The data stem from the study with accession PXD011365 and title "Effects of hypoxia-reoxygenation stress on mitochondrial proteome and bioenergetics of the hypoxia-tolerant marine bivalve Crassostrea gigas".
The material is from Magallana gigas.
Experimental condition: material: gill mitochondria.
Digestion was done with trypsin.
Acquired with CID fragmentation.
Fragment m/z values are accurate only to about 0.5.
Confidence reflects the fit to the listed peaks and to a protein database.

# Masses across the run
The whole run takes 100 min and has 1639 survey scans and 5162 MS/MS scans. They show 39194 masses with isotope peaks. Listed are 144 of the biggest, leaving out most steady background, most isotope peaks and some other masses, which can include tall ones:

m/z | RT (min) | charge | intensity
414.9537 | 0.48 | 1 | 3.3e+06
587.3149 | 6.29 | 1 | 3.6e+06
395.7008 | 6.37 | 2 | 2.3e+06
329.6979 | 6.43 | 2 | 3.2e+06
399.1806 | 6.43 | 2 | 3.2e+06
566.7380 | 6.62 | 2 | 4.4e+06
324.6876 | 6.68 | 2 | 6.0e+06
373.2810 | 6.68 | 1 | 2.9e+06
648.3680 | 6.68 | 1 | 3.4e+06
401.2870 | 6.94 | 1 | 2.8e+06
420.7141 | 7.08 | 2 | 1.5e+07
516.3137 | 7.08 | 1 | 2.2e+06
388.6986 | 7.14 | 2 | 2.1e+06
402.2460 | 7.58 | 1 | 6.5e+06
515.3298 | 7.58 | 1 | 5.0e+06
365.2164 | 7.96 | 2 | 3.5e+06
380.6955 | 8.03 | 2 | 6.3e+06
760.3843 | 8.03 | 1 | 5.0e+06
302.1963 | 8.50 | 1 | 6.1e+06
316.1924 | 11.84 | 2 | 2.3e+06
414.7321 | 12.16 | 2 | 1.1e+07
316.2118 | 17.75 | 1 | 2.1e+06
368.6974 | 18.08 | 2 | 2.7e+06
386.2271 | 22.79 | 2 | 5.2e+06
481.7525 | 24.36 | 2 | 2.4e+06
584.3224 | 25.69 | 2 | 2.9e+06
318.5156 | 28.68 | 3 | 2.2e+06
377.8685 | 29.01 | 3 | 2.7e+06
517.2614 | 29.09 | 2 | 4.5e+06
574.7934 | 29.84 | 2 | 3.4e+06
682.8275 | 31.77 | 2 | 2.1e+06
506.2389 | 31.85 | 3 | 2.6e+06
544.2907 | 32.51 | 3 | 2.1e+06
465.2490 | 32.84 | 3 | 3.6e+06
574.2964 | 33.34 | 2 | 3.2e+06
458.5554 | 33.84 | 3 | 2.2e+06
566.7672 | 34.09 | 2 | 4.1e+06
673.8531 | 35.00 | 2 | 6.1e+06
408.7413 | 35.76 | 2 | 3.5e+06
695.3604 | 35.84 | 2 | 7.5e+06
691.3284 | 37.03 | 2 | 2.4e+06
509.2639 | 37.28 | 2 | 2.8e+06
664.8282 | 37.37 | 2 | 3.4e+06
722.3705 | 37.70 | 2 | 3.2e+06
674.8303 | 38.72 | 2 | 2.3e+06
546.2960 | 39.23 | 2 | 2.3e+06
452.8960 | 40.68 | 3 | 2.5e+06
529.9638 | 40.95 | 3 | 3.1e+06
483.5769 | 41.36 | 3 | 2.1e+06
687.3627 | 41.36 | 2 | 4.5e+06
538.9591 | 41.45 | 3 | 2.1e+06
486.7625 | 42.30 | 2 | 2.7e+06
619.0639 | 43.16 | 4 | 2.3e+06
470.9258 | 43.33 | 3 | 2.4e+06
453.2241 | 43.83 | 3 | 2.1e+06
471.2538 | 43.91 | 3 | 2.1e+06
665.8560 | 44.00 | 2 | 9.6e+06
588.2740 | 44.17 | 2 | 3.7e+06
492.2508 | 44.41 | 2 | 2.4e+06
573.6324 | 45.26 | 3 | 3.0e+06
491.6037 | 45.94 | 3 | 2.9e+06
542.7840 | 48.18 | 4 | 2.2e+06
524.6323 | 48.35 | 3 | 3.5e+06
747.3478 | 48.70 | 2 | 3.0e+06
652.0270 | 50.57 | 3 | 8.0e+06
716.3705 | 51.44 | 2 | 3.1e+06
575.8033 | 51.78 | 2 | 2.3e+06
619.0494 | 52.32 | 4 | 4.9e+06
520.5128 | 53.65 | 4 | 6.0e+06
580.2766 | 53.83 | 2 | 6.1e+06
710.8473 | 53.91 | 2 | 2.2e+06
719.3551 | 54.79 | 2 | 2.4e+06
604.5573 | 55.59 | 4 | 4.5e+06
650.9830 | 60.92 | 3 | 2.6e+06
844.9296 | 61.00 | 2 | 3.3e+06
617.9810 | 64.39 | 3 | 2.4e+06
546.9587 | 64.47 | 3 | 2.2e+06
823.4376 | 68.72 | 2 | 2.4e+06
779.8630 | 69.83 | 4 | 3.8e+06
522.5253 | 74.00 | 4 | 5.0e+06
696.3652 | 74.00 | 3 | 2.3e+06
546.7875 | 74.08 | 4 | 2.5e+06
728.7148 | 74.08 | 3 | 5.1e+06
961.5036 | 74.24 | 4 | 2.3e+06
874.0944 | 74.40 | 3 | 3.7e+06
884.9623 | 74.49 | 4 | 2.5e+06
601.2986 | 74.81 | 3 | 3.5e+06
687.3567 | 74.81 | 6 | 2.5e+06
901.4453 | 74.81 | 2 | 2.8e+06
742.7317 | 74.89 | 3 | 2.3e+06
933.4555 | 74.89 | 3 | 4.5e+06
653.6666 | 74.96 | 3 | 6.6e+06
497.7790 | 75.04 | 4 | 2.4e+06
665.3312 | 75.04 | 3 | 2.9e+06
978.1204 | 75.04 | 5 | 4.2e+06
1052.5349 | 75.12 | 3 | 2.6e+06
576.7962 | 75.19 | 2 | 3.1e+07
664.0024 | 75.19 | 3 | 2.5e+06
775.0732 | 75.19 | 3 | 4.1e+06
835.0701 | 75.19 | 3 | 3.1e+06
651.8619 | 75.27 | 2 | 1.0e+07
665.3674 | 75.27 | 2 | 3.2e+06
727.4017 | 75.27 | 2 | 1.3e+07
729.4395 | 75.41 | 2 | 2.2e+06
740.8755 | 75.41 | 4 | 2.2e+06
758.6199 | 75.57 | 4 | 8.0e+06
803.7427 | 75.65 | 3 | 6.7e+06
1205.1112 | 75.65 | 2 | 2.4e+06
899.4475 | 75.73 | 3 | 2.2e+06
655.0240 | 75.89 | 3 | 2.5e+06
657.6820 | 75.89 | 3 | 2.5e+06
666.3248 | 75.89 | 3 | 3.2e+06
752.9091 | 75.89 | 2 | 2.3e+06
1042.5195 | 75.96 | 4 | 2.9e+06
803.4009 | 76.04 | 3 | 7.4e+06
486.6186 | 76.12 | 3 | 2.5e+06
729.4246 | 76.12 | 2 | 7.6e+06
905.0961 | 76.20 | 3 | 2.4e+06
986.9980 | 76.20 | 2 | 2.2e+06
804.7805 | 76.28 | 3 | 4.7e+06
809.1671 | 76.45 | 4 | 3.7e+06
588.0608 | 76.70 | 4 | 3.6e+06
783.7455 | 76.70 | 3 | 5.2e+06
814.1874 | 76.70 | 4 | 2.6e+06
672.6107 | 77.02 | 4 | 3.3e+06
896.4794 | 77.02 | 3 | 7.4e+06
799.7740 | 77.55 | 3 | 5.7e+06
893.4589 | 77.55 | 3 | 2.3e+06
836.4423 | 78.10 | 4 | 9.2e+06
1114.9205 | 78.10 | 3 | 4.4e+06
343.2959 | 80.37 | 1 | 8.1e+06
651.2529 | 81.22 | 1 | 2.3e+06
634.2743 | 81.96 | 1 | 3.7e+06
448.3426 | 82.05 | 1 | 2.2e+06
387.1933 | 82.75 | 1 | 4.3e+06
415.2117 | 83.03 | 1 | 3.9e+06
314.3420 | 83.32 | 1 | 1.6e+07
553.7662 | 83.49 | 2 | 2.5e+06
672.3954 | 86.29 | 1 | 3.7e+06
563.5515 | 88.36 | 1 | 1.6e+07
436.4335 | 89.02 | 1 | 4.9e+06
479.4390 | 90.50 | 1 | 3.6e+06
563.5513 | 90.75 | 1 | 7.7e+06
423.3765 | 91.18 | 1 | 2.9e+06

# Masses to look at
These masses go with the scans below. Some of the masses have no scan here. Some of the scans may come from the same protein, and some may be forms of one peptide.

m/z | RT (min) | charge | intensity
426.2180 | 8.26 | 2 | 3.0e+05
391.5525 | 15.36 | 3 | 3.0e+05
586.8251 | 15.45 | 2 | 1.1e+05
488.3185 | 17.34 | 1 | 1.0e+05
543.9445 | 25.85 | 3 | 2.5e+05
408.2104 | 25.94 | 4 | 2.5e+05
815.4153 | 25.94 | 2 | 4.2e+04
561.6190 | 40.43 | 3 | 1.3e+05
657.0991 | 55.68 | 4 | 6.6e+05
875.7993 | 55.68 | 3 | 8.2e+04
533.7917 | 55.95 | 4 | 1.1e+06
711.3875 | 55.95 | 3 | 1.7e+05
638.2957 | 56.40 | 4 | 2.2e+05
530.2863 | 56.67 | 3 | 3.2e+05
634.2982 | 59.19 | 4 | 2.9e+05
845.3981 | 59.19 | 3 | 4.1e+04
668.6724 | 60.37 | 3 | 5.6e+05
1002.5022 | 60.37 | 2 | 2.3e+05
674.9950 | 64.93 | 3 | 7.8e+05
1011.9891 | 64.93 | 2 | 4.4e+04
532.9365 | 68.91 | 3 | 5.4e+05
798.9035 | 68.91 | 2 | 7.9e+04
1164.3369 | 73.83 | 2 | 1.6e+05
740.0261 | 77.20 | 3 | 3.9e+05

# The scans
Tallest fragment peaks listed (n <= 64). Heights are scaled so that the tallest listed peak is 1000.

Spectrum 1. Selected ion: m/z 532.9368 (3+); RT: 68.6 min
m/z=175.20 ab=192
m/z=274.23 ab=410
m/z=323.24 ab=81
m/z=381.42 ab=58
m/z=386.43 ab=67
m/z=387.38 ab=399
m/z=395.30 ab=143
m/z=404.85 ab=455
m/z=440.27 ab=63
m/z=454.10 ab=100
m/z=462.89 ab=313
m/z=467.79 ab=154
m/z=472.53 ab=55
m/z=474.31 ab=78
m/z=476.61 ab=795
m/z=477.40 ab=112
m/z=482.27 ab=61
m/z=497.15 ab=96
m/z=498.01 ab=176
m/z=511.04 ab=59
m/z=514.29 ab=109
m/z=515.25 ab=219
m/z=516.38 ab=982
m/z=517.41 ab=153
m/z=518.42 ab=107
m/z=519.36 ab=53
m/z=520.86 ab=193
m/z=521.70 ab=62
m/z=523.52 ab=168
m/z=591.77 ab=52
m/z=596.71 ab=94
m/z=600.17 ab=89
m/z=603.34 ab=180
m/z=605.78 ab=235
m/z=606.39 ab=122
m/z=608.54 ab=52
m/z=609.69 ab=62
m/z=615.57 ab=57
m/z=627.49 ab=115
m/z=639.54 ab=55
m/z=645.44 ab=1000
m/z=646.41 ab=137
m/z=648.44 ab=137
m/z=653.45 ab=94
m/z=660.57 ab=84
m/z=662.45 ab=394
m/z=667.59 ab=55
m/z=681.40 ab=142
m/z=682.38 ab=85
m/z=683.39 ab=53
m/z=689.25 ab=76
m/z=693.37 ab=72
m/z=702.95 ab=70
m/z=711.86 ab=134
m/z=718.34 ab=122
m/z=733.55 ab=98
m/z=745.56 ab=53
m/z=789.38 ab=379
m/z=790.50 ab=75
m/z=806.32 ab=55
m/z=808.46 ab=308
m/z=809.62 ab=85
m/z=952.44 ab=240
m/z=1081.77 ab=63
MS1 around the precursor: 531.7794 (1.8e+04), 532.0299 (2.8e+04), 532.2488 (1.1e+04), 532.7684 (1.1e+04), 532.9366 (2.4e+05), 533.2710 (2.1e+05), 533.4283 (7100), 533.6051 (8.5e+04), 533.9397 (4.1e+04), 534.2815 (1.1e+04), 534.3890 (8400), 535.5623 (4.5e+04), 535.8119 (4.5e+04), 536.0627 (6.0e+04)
Top hit: MKTLEDAYEELVR [99%]
Ions assigned: 175.20 -> y1 | 274.23 -> y2 | 323.24 -> y5^2+ | 387.38 -> y3 | 395.30 -> b7^2+ | 404.85 -> y6^2+ | 440.27 -> y7^2+ | 467.79 -> b8-H2O^2+ | 474.31 -> b4 | 476.61 -> b8^2+ | 498.01 -> y8^2+ | 516.38 -> y4 | 517.41 -> y4 isotope | 603.34 -> b5 | 605.78 -> b10^2+ | 645.44 -> y5 | 646.41 -> y5 isotope | 653.45 -> b11-H2O^2+ | 660.57 -> y11-H2O^2+ | 662.45 -> b11^2+ | 702.95 -> b12-H2O^2+ | 711.86 -> b12^2+ | 718.34 -> b6 | 733.55 -> y12^2+ | 789.38 -> b7 | 790.50 -> b7 isotope | 808.46 -> y6 | 809.62 -> y6 isotope | 952.44 -> b8

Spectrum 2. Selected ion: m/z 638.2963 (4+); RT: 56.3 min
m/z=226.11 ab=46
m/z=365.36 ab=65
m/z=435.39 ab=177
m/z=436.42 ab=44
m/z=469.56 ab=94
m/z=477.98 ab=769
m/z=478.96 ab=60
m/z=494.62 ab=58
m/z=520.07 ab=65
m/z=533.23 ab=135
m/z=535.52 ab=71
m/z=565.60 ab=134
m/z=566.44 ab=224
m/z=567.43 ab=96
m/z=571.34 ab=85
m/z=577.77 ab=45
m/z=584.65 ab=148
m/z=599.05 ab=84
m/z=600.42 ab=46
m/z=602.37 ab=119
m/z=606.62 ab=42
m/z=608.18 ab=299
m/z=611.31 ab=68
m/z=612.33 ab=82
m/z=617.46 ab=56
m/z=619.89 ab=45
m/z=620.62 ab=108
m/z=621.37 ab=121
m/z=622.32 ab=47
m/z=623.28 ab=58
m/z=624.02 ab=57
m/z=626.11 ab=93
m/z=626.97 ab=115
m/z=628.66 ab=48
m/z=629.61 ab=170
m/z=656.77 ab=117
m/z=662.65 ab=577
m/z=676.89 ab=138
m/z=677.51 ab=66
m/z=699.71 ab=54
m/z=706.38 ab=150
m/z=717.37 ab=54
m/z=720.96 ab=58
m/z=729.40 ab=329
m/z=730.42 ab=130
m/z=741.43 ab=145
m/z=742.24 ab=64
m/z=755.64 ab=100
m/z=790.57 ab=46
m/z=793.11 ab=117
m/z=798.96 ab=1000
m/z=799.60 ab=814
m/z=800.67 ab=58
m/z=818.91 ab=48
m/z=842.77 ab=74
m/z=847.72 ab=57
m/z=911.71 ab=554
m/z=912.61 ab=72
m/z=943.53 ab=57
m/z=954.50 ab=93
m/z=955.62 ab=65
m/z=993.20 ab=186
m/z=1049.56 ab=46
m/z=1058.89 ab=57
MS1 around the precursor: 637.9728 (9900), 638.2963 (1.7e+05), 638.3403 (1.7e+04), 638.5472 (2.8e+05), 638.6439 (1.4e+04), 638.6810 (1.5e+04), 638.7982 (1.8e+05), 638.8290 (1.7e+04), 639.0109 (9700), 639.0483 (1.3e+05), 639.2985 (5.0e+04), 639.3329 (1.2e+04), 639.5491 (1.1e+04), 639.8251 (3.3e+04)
Top hit: M[Oxidation]KDFGDKVTEGQEDPQYMFLR [99%]
Ions assigned: 365.36 -> y5^2+ | 435.39 -> y3 | 436.42 -> y3 isotope | 469.56 -> b8^2+ | 477.98 -> y7^2+ | 533.23 -> b14^3+ | 535.52 -> y8^2+ | 565.60 -> b15^3+ | 566.44 -> y4 | 567.43 -> y4 isotope | 584.65 -> b10^2+ | 608.18 -> b16^3+ | 662.65 -> b17^3+ | 676.89 -> b12^2+ | 706.38 -> b18^3+ | 729.40 -> y5 | 730.42 -> y5 isotope | 741.43 -> b13^2+ | 793.11 -> b20^3+ | 798.96 -> b14^2+ | 911.71 -> b16^2+ | 954.50 -> y7 | 955.62 -> y7 isotope | 993.20 -> b17^2+

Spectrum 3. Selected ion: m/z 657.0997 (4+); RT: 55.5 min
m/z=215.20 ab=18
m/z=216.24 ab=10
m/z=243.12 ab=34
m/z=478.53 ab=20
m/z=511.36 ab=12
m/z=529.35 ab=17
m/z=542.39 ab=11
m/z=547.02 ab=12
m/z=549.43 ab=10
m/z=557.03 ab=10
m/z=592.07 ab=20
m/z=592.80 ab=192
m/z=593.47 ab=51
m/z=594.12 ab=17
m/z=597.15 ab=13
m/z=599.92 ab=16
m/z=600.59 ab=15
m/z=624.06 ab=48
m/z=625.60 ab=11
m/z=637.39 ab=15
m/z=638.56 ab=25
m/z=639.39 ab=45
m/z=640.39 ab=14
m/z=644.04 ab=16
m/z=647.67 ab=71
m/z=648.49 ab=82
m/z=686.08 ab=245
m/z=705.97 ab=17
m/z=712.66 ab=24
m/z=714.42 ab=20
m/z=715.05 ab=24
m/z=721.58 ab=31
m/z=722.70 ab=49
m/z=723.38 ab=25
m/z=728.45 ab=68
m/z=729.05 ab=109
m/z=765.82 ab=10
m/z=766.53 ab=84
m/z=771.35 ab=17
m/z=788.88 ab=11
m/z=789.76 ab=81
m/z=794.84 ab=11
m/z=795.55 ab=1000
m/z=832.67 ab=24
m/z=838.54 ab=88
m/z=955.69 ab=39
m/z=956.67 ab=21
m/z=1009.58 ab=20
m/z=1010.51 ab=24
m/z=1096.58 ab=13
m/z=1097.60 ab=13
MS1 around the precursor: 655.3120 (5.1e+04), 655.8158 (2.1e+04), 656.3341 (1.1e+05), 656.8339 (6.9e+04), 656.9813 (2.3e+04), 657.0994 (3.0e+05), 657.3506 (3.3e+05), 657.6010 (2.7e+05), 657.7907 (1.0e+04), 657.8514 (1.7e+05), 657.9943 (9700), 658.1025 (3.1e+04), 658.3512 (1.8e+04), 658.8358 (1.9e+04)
Top hit: LESLQGEAEKLQDTKPEEAQIIR [99%]
Ions assigned: 243.12 -> b2 | 592.80 -> y10^2+ | 686.08 -> y18^3+ | 714.42 -> y12^2+ | 721.58 -> b13^2+ | 728.45 -> y19^3+ | 766.53 -> y20^3+ | 795.55 -> y21^3+ | 838.54 -> y22^3+ | 955.69 -> y8 | 956.67 -> y8 isotope

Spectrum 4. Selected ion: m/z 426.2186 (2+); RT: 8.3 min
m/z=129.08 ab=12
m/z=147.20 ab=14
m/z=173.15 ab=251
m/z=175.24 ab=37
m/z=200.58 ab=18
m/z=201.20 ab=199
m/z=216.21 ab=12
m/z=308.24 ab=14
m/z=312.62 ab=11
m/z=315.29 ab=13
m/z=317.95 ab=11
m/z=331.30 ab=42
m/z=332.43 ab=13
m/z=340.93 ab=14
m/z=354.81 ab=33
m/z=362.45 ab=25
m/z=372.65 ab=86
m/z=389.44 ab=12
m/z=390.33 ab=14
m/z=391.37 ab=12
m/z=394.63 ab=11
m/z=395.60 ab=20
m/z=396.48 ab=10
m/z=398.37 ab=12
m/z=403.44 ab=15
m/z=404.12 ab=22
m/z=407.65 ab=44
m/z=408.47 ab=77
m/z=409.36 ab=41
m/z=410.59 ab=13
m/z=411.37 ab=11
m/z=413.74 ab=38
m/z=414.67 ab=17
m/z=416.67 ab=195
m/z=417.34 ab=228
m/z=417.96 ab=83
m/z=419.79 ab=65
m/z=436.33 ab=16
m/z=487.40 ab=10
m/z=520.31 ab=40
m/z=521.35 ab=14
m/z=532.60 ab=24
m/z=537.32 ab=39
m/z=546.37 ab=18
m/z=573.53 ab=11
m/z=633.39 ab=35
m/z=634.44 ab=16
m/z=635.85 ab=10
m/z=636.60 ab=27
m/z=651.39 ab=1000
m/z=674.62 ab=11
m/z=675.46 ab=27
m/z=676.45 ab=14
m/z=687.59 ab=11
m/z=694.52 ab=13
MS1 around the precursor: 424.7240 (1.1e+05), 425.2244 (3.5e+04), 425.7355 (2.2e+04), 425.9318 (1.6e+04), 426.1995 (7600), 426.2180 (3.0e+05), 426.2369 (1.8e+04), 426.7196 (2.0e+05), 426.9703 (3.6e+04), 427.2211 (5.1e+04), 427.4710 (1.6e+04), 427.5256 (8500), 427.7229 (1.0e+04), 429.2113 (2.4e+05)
Top hit: TVNTSAMK [60%]
Ions assigned: 173.15 -> a2 | 201.20 -> b2 | 331.30 -> y3-H2O | 417.34 -> prec-H2O^2+ | 520.31 -> y5-NH3 | 521.35 -> y5-NH3 isotope | 537.32 -> y5 | 633.39 -> y6-H2O | 634.44 -> y6-H2O isotope | 651.39 -> y6

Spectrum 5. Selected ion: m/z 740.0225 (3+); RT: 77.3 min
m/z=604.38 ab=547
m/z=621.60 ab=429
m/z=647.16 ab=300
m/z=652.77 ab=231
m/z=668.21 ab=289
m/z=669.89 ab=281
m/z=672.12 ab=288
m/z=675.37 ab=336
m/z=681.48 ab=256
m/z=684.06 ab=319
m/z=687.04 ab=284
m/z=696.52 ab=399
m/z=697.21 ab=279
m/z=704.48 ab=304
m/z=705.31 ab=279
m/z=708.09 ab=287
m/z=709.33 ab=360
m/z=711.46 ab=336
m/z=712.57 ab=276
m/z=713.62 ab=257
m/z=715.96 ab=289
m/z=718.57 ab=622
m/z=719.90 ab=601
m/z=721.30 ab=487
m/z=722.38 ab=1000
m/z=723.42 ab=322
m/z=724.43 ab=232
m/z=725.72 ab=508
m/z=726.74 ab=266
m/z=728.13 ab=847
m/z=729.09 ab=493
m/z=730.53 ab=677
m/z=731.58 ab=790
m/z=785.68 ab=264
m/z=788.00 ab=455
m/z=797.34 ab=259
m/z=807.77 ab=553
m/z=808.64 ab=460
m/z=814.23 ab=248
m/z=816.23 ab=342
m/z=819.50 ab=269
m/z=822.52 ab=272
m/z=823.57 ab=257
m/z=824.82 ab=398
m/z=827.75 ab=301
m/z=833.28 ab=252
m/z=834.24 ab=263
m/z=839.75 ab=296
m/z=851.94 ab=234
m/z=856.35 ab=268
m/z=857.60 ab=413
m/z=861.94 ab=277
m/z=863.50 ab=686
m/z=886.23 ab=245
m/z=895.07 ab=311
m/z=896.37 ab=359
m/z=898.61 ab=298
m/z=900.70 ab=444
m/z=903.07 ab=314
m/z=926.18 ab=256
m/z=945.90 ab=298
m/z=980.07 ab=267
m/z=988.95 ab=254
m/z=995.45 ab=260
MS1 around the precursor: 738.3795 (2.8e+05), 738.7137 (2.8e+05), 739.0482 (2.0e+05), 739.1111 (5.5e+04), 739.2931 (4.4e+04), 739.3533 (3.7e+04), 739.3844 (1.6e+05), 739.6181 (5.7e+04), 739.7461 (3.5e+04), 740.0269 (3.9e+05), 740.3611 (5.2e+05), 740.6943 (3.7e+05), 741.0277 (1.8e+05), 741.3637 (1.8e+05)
Top hit: LQALDSGWEELLQMWENR [60%]
Ions assigned: 604.38 -> y4 | 863.50 -> y6 | 988.95 -> y16^2+

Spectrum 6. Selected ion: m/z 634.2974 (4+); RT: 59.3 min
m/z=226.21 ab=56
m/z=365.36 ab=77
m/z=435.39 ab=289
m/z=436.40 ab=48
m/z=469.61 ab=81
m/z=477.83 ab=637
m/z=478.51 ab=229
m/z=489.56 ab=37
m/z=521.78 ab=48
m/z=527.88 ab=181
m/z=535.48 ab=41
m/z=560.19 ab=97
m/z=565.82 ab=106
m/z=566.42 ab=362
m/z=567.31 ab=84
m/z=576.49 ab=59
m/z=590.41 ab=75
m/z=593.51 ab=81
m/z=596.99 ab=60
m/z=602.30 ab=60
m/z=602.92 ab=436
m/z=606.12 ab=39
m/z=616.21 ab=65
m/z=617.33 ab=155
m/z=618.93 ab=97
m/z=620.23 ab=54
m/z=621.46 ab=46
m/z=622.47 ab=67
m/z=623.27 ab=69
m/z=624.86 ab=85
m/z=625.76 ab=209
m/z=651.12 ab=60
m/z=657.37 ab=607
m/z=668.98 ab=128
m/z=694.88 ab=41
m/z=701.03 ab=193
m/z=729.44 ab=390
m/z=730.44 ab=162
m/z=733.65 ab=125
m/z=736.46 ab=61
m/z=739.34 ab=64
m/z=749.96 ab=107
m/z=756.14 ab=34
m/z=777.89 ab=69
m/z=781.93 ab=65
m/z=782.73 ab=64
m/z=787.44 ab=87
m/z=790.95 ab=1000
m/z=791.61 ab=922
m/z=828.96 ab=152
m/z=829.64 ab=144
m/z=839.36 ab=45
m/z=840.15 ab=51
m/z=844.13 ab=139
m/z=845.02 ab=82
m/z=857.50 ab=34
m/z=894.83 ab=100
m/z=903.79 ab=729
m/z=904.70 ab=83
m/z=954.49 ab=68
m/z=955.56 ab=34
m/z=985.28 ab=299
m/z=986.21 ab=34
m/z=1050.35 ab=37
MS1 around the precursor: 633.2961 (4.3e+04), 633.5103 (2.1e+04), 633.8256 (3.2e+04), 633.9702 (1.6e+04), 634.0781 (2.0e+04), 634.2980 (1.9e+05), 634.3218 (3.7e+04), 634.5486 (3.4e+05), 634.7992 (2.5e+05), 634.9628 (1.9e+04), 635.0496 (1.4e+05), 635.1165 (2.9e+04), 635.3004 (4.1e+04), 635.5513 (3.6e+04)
Relative to scan 2, this peptide measures about 16.00 Da lighter. The peaks in common include scan 2's y3, y4, y5, y5^2+, y7, y7^2+ and y8^2+. Shifted by that mass, divided by the ion's charge: scan 2's b10^2+ to 576.49, b12^2+ to 668.98, b13^2+ to 733.65, b14^2+ to 790.95, b14^3+ to 527.88.
Top hit: MKDFGDKVTEGQEDPQYMFLR [99%]
Ions assigned: 365.36 -> y5^2+ | 435.39 -> y3 | 436.40 -> y3 isotope | 477.83 -> y7^2+ | 527.88 -> b14^3+ | 535.48 -> y8^2+ | 560.19 -> b15^3+ | 566.42 -> y4 | 567.31 -> y4 isotope | 576.49 -> b10^2+ | 602.92 -> b16^3+ | 657.37 -> b17^3+ | 668.98 -> b12^2+ | 701.03 -> b18^3+ | 729.44 -> y5 | 730.44 -> y5 isotope | 733.65 -> b13^2+ | 749.96 -> b19^3+ | 787.44 -> b20^3+ | 790.95 -> b14^2+ | 857.50 -> y6 | 903.79 -> b16^2+ | 954.49 -> y7 | 955.56 -> y7 isotope | 985.28 -> b17^2+

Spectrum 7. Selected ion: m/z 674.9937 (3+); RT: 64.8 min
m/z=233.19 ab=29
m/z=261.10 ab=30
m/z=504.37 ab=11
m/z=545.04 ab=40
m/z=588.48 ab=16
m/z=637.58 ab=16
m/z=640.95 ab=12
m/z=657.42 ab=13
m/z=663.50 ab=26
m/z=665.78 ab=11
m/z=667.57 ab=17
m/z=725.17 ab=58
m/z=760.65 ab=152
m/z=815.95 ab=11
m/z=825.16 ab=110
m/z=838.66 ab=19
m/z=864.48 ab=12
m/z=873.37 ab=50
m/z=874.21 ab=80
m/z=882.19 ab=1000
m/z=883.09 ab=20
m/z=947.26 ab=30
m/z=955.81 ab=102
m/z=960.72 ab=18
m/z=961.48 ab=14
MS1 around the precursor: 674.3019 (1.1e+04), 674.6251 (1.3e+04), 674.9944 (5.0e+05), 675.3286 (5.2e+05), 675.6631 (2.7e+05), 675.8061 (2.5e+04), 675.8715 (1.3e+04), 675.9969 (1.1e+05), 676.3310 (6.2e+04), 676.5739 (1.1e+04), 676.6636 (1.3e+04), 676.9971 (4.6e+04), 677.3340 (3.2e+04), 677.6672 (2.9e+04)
Top hit: LFNEADGVETWIDEKEK [99%]
Ions assigned: 233.19 -> a2 | 261.10 -> b2 | 725.17 -> y12^2+ | 760.65 -> y13^2+ | 825.16 -> y14^2+ | 874.21 -> b15^2+ | 882.19 -> y15^2+ | 955.81 -> y16^2+

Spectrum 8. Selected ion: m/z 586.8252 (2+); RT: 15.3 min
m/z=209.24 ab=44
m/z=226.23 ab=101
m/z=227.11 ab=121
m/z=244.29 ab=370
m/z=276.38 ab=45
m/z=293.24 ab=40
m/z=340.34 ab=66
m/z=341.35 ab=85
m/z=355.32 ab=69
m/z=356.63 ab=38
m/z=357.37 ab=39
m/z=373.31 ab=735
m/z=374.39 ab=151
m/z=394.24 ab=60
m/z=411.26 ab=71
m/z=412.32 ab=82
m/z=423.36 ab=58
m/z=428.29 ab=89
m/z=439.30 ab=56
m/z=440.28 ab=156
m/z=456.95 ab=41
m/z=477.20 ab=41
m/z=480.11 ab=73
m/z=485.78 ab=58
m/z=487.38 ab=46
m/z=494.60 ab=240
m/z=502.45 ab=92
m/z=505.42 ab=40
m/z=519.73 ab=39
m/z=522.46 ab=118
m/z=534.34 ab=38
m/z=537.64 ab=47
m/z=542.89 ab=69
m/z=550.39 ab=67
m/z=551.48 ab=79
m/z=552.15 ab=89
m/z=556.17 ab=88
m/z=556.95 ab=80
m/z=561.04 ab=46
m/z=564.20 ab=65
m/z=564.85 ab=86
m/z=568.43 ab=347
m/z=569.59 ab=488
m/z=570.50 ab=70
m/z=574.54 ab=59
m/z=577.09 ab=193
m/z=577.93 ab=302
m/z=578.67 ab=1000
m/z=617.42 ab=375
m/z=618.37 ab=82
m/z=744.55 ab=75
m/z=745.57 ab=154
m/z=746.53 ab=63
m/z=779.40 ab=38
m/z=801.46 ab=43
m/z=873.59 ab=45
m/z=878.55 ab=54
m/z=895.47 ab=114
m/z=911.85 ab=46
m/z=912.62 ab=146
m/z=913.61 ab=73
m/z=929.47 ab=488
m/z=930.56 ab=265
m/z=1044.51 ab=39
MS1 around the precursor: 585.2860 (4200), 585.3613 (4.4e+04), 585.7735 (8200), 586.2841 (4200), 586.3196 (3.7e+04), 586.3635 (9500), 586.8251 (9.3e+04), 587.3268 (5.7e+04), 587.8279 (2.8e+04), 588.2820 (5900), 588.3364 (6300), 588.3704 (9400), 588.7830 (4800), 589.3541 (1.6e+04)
Top hit: ANNQKPYLPK [99%]
Ions assigned: 226.23 -> y2-H2O | 227.11 -> y2-NH3 | 244.29 -> y2 | 340.34 -> y3-NH3 | 357.37 -> y3 | 373.31 -> y6^2+ | 411.26 -> b4-NH3 | 428.29 -> b4 | 494.60 -> y8^2+ | 502.45 -> y4-H2O | 551.48 -> y9^2+ | 577.93 -> prec-H2O^2+ | 617.42 -> y5 | 618.37 -> y5 isotope | 745.57 -> y6 | 746.53 -> y6 isotope | 873.59 -> y7 | 912.62 -> b8-NH3 | 913.61 -> b8-NH3 isotope | 929.47 -> b8 | 930.56 -> b8 isotope

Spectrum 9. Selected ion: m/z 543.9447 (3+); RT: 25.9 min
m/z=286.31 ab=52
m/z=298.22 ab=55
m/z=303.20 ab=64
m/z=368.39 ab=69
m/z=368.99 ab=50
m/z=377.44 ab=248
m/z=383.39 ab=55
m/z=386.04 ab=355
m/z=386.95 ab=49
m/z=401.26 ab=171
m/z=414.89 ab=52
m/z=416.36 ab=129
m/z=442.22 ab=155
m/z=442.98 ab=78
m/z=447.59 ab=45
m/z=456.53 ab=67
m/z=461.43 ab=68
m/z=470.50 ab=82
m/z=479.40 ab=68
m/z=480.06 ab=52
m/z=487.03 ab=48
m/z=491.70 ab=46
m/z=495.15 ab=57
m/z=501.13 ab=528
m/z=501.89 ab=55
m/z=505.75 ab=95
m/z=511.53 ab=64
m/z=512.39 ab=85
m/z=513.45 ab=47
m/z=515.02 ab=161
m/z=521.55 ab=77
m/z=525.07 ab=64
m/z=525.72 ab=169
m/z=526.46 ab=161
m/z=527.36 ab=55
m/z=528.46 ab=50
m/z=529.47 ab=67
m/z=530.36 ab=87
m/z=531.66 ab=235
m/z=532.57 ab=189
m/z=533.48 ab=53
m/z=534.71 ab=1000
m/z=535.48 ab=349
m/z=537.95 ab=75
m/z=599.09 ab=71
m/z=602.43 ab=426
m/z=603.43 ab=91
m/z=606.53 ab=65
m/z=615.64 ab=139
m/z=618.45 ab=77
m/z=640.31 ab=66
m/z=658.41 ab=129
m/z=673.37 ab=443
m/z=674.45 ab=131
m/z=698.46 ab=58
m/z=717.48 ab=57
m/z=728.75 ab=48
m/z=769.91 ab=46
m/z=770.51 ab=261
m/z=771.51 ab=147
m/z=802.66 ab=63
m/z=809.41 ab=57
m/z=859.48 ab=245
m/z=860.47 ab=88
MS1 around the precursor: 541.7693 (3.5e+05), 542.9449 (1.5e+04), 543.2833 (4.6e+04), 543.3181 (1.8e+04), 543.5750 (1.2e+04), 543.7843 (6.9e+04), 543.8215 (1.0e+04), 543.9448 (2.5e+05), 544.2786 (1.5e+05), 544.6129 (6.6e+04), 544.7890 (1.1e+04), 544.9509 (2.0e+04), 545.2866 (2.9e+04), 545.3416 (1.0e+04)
Top hit: ERDEKLGEAGELQR [99%]
Ions assigned: 303.20 -> y2 | 401.26 -> b3 | 414.89 -> b7^2+ | 416.36 -> y3 | 470.50 -> b8-H2O^2+ | 479.40 -> b8^2+ | 487.03 -> y9^2+ | 501.13 -> y13^3+ | 512.39 -> b4-H2O | 515.02 -> b9^2+ | 530.36 -> b4 | 602.43 -> y5 | 603.43 -> y5 isotope | 615.64 -> y11^2+ | 658.41 -> b5 | 673.37 -> y6 | 674.45 -> y6 isotope | 859.48 -> y8 | 860.47 -> y8 isotope

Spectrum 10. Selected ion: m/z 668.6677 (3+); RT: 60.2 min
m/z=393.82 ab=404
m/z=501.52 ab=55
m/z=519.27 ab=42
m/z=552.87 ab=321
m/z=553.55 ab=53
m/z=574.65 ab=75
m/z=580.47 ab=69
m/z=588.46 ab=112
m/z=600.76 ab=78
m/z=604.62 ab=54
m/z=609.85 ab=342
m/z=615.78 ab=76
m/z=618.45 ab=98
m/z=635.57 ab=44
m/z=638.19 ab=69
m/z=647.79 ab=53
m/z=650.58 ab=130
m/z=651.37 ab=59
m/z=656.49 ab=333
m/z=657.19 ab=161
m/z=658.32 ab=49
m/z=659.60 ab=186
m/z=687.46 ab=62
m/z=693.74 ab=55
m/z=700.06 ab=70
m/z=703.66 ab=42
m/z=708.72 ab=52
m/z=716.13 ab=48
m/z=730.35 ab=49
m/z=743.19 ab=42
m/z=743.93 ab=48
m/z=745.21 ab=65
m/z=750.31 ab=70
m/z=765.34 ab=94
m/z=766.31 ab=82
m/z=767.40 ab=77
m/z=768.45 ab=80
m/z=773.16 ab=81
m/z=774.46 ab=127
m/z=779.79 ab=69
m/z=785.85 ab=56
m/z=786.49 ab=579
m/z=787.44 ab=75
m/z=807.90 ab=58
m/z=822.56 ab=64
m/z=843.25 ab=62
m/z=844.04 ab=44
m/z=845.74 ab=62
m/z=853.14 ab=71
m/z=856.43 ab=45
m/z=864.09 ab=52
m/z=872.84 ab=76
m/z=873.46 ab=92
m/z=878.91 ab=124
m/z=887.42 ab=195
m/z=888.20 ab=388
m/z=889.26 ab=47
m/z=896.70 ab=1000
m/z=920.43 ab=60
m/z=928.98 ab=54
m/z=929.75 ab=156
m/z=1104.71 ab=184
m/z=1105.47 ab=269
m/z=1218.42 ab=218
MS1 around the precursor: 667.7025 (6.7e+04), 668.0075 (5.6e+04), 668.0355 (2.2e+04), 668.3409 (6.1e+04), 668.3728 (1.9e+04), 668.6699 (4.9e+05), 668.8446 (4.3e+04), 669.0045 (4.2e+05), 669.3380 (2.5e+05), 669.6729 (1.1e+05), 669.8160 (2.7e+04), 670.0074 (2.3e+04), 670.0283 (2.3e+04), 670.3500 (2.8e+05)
Top hit: LVSQDNFGEDLPAVEAATK [90%]
Ions assigned: 393.82 -> y8^2+ | 519.27 -> y5 | 609.85 -> b11^2+ | 618.45 -> y6 | 657.19 -> b6 | 768.45 -> y8-H2O | 786.49 -> y8 | 807.90 -> b15^2+ | 853.14 -> y16^2+ | 878.91 -> b17^2+ | 887.42 -> y17-H2O^2+ | 896.70 -> y17^2+ | 929.75 -> b18^2+ | 1105.47 -> b10 | 1218.42 -> b11

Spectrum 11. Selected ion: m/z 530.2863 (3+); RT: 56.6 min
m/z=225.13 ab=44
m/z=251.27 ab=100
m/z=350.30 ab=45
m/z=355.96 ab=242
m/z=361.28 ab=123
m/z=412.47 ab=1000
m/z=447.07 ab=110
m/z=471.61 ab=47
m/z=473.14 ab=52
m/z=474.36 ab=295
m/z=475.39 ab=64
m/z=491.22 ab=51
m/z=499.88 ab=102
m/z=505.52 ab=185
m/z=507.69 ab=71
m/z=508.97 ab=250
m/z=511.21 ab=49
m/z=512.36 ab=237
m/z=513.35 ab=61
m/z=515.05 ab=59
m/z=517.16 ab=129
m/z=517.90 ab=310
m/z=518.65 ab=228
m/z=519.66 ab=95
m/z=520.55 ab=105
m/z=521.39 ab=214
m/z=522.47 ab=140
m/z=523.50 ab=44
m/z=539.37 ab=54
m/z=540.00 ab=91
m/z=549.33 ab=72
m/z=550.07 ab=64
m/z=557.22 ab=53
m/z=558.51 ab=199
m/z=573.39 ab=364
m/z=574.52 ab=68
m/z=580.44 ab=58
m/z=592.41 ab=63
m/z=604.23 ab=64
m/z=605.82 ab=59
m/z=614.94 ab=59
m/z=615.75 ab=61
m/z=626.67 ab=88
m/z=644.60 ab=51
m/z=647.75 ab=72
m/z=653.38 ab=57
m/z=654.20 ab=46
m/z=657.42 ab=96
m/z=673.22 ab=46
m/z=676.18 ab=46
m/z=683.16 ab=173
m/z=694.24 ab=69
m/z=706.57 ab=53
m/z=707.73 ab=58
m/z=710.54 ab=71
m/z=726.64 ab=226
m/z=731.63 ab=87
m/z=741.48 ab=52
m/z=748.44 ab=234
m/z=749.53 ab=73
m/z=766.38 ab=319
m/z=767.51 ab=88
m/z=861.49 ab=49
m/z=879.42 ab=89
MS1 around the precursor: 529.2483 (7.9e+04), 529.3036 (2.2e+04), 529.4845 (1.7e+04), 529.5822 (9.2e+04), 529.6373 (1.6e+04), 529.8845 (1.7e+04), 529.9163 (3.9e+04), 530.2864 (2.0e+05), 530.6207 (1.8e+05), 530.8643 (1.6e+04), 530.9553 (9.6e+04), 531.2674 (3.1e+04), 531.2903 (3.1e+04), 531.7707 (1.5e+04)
Top hit: HSLLEADIHVLGER [99%]
Ions assigned: 225.13 -> b2 | 355.96 -> y6^2+ | 361.28 -> y3 | 412.47 -> y7^2+ | 474.36 -> y4 | 475.39 -> y4 isotope | 499.88 -> b9-H2O^2+ | 505.52 -> y9^2+ | 508.97 -> b9^2+ | 558.51 -> b10^2+ | 573.39 -> y5 | 574.52 -> y5 isotope | 580.44 -> b5 | 614.94 -> b11^2+ | 626.67 -> y11^2+ | 683.16 -> y12^2+ | 710.54 -> y6 | 726.64 -> y13^2+ | 748.44 -> b7-H2O | 749.53 -> b7-H2O isotope | 766.38 -> b7 | 767.51 -> b7 isotope | 879.42 -> b8

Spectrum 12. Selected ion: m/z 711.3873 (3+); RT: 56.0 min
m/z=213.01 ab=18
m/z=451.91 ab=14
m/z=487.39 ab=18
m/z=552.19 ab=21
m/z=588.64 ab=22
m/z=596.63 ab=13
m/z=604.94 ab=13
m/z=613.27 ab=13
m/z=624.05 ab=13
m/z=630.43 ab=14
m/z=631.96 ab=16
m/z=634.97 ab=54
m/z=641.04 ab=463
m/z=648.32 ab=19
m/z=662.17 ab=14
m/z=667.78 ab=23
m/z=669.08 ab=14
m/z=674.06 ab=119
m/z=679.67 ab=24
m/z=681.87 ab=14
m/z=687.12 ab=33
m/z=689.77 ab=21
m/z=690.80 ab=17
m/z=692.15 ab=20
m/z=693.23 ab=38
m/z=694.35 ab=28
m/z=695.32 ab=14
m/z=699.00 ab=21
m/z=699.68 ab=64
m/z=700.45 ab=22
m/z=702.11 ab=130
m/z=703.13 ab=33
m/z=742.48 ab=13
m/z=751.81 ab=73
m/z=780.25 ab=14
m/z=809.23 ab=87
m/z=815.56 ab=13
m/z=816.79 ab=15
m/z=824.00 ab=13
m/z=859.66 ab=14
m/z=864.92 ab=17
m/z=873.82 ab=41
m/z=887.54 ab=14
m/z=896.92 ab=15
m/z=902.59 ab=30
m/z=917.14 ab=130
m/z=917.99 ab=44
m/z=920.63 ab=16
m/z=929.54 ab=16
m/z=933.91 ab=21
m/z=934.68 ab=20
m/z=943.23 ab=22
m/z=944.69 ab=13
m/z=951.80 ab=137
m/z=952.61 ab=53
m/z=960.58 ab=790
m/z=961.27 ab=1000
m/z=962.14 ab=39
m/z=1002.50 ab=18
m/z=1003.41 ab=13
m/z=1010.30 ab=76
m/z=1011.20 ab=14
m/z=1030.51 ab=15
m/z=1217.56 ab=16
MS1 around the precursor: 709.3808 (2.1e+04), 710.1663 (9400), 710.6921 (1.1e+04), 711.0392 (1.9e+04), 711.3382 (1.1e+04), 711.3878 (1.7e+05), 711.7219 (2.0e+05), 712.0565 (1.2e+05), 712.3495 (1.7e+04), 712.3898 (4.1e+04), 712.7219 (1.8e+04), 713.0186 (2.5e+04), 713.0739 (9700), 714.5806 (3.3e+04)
Top hit: IVSSEDVGKDEASVQSLLKK [99%]
Ions assigned: 552.19 -> y10^2+ | 588.64 -> y5 | 641.04 -> y18^3+ | 702.11 -> y13^2+ | 751.81 -> y14^2+ | 809.23 -> y15^2+ | 873.82 -> y16^2+ | 902.59 -> y8 | 917.14 -> y17^2+ | 951.80 -> y18-H2O^2+ or y18-NH3^2+ | 960.58 -> y18^2+ | 1010.30 -> y19^2+

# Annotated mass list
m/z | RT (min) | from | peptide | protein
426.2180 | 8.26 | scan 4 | TVNTSAMK (uncertain) | Spectrin beta chain (K1QFR9), if the peptide is right
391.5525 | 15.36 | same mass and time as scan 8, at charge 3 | ANNQKPYLPK | Spectrin beta chain (K1QFR9)
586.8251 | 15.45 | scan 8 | ANNQKPYLPK | Spectrin beta chain (K1QFR9)
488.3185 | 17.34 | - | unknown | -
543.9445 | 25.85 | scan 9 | ERDEKLGEAGELQR | Spectrin beta chain (K1QFR9)
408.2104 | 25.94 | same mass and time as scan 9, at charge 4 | ERDEKLGEAGELQR | Spectrin beta chain (K1QFR9)
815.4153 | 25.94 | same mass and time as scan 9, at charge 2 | ERDEKLGEAGELQR | Spectrin beta chain (K1QFR9)
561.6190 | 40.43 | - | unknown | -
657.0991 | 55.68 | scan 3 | LESLQGEAEKLQDTKPEEAQIIR | Spectrin beta chain (K1QFR9)
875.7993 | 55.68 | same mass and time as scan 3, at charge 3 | LESLQGEAEKLQDTKPEEAQIIR | Spectrin beta chain (K1QFR9)
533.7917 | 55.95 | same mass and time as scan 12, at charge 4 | IVSSEDVGKDEASVQSLLKK | Spectrin beta chain (K1QFR9)
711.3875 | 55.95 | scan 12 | IVSSEDVGKDEASVQSLLKK | Spectrin beta chain (K1QFR9)
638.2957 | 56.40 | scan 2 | M[Oxidation]KDFGDKVTEGQEDPQYMFLR | Spectrin beta chain (K1QFR9)
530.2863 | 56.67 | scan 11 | HSLLEADIHVLGER | Spectrin beta chain (K1QFR9)
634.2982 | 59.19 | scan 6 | MKDFGDKVTEGQEDPQYMFLR | Spectrin beta chain (K1QFR9)
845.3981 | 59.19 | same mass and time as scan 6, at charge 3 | MKDFGDKVTEGQEDPQYMFLR | Spectrin beta chain (K1QFR9)
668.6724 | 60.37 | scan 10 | LVSQDNFGEDLPAVEAATK | Spectrin beta chain (K1QFR9)
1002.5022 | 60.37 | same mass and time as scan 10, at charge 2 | LVSQDNFGEDLPAVEAATK | Spectrin beta chain (K1QFR9)
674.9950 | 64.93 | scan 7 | LFNEADGVETWIDEKEK | Spectrin beta chain (K1QFR9)
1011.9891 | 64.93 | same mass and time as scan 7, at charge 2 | LFNEADGVETWIDEKEK | Spectrin beta chain (K1QFR9)
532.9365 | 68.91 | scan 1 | MKTLEDAYEELVR | Spectrin beta chain (K1QFR9)
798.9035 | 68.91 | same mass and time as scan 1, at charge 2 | MKTLEDAYEELVR | Spectrin beta chain (K1QFR9)
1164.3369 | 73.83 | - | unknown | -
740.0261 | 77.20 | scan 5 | LQALDSGWEELLQMWENR (uncertain) | Spectrin beta chain (K1QFR9), if the peptide is right

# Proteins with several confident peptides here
- Scans 1, 2, 3, 6, 7, 8, 9, 10, 11 and 12: 9 peptides of Spectrin beta chain (CGI_10013845, K1QFR9, Magallana gigas). These scans cover residues 366-375, 435-453, 561-574, 608-620, 761-780, 849-865, 1007-1029, 1048-1061 and 1116-1136 of its 2419 residues. Scans 4 and 5 may belong here too.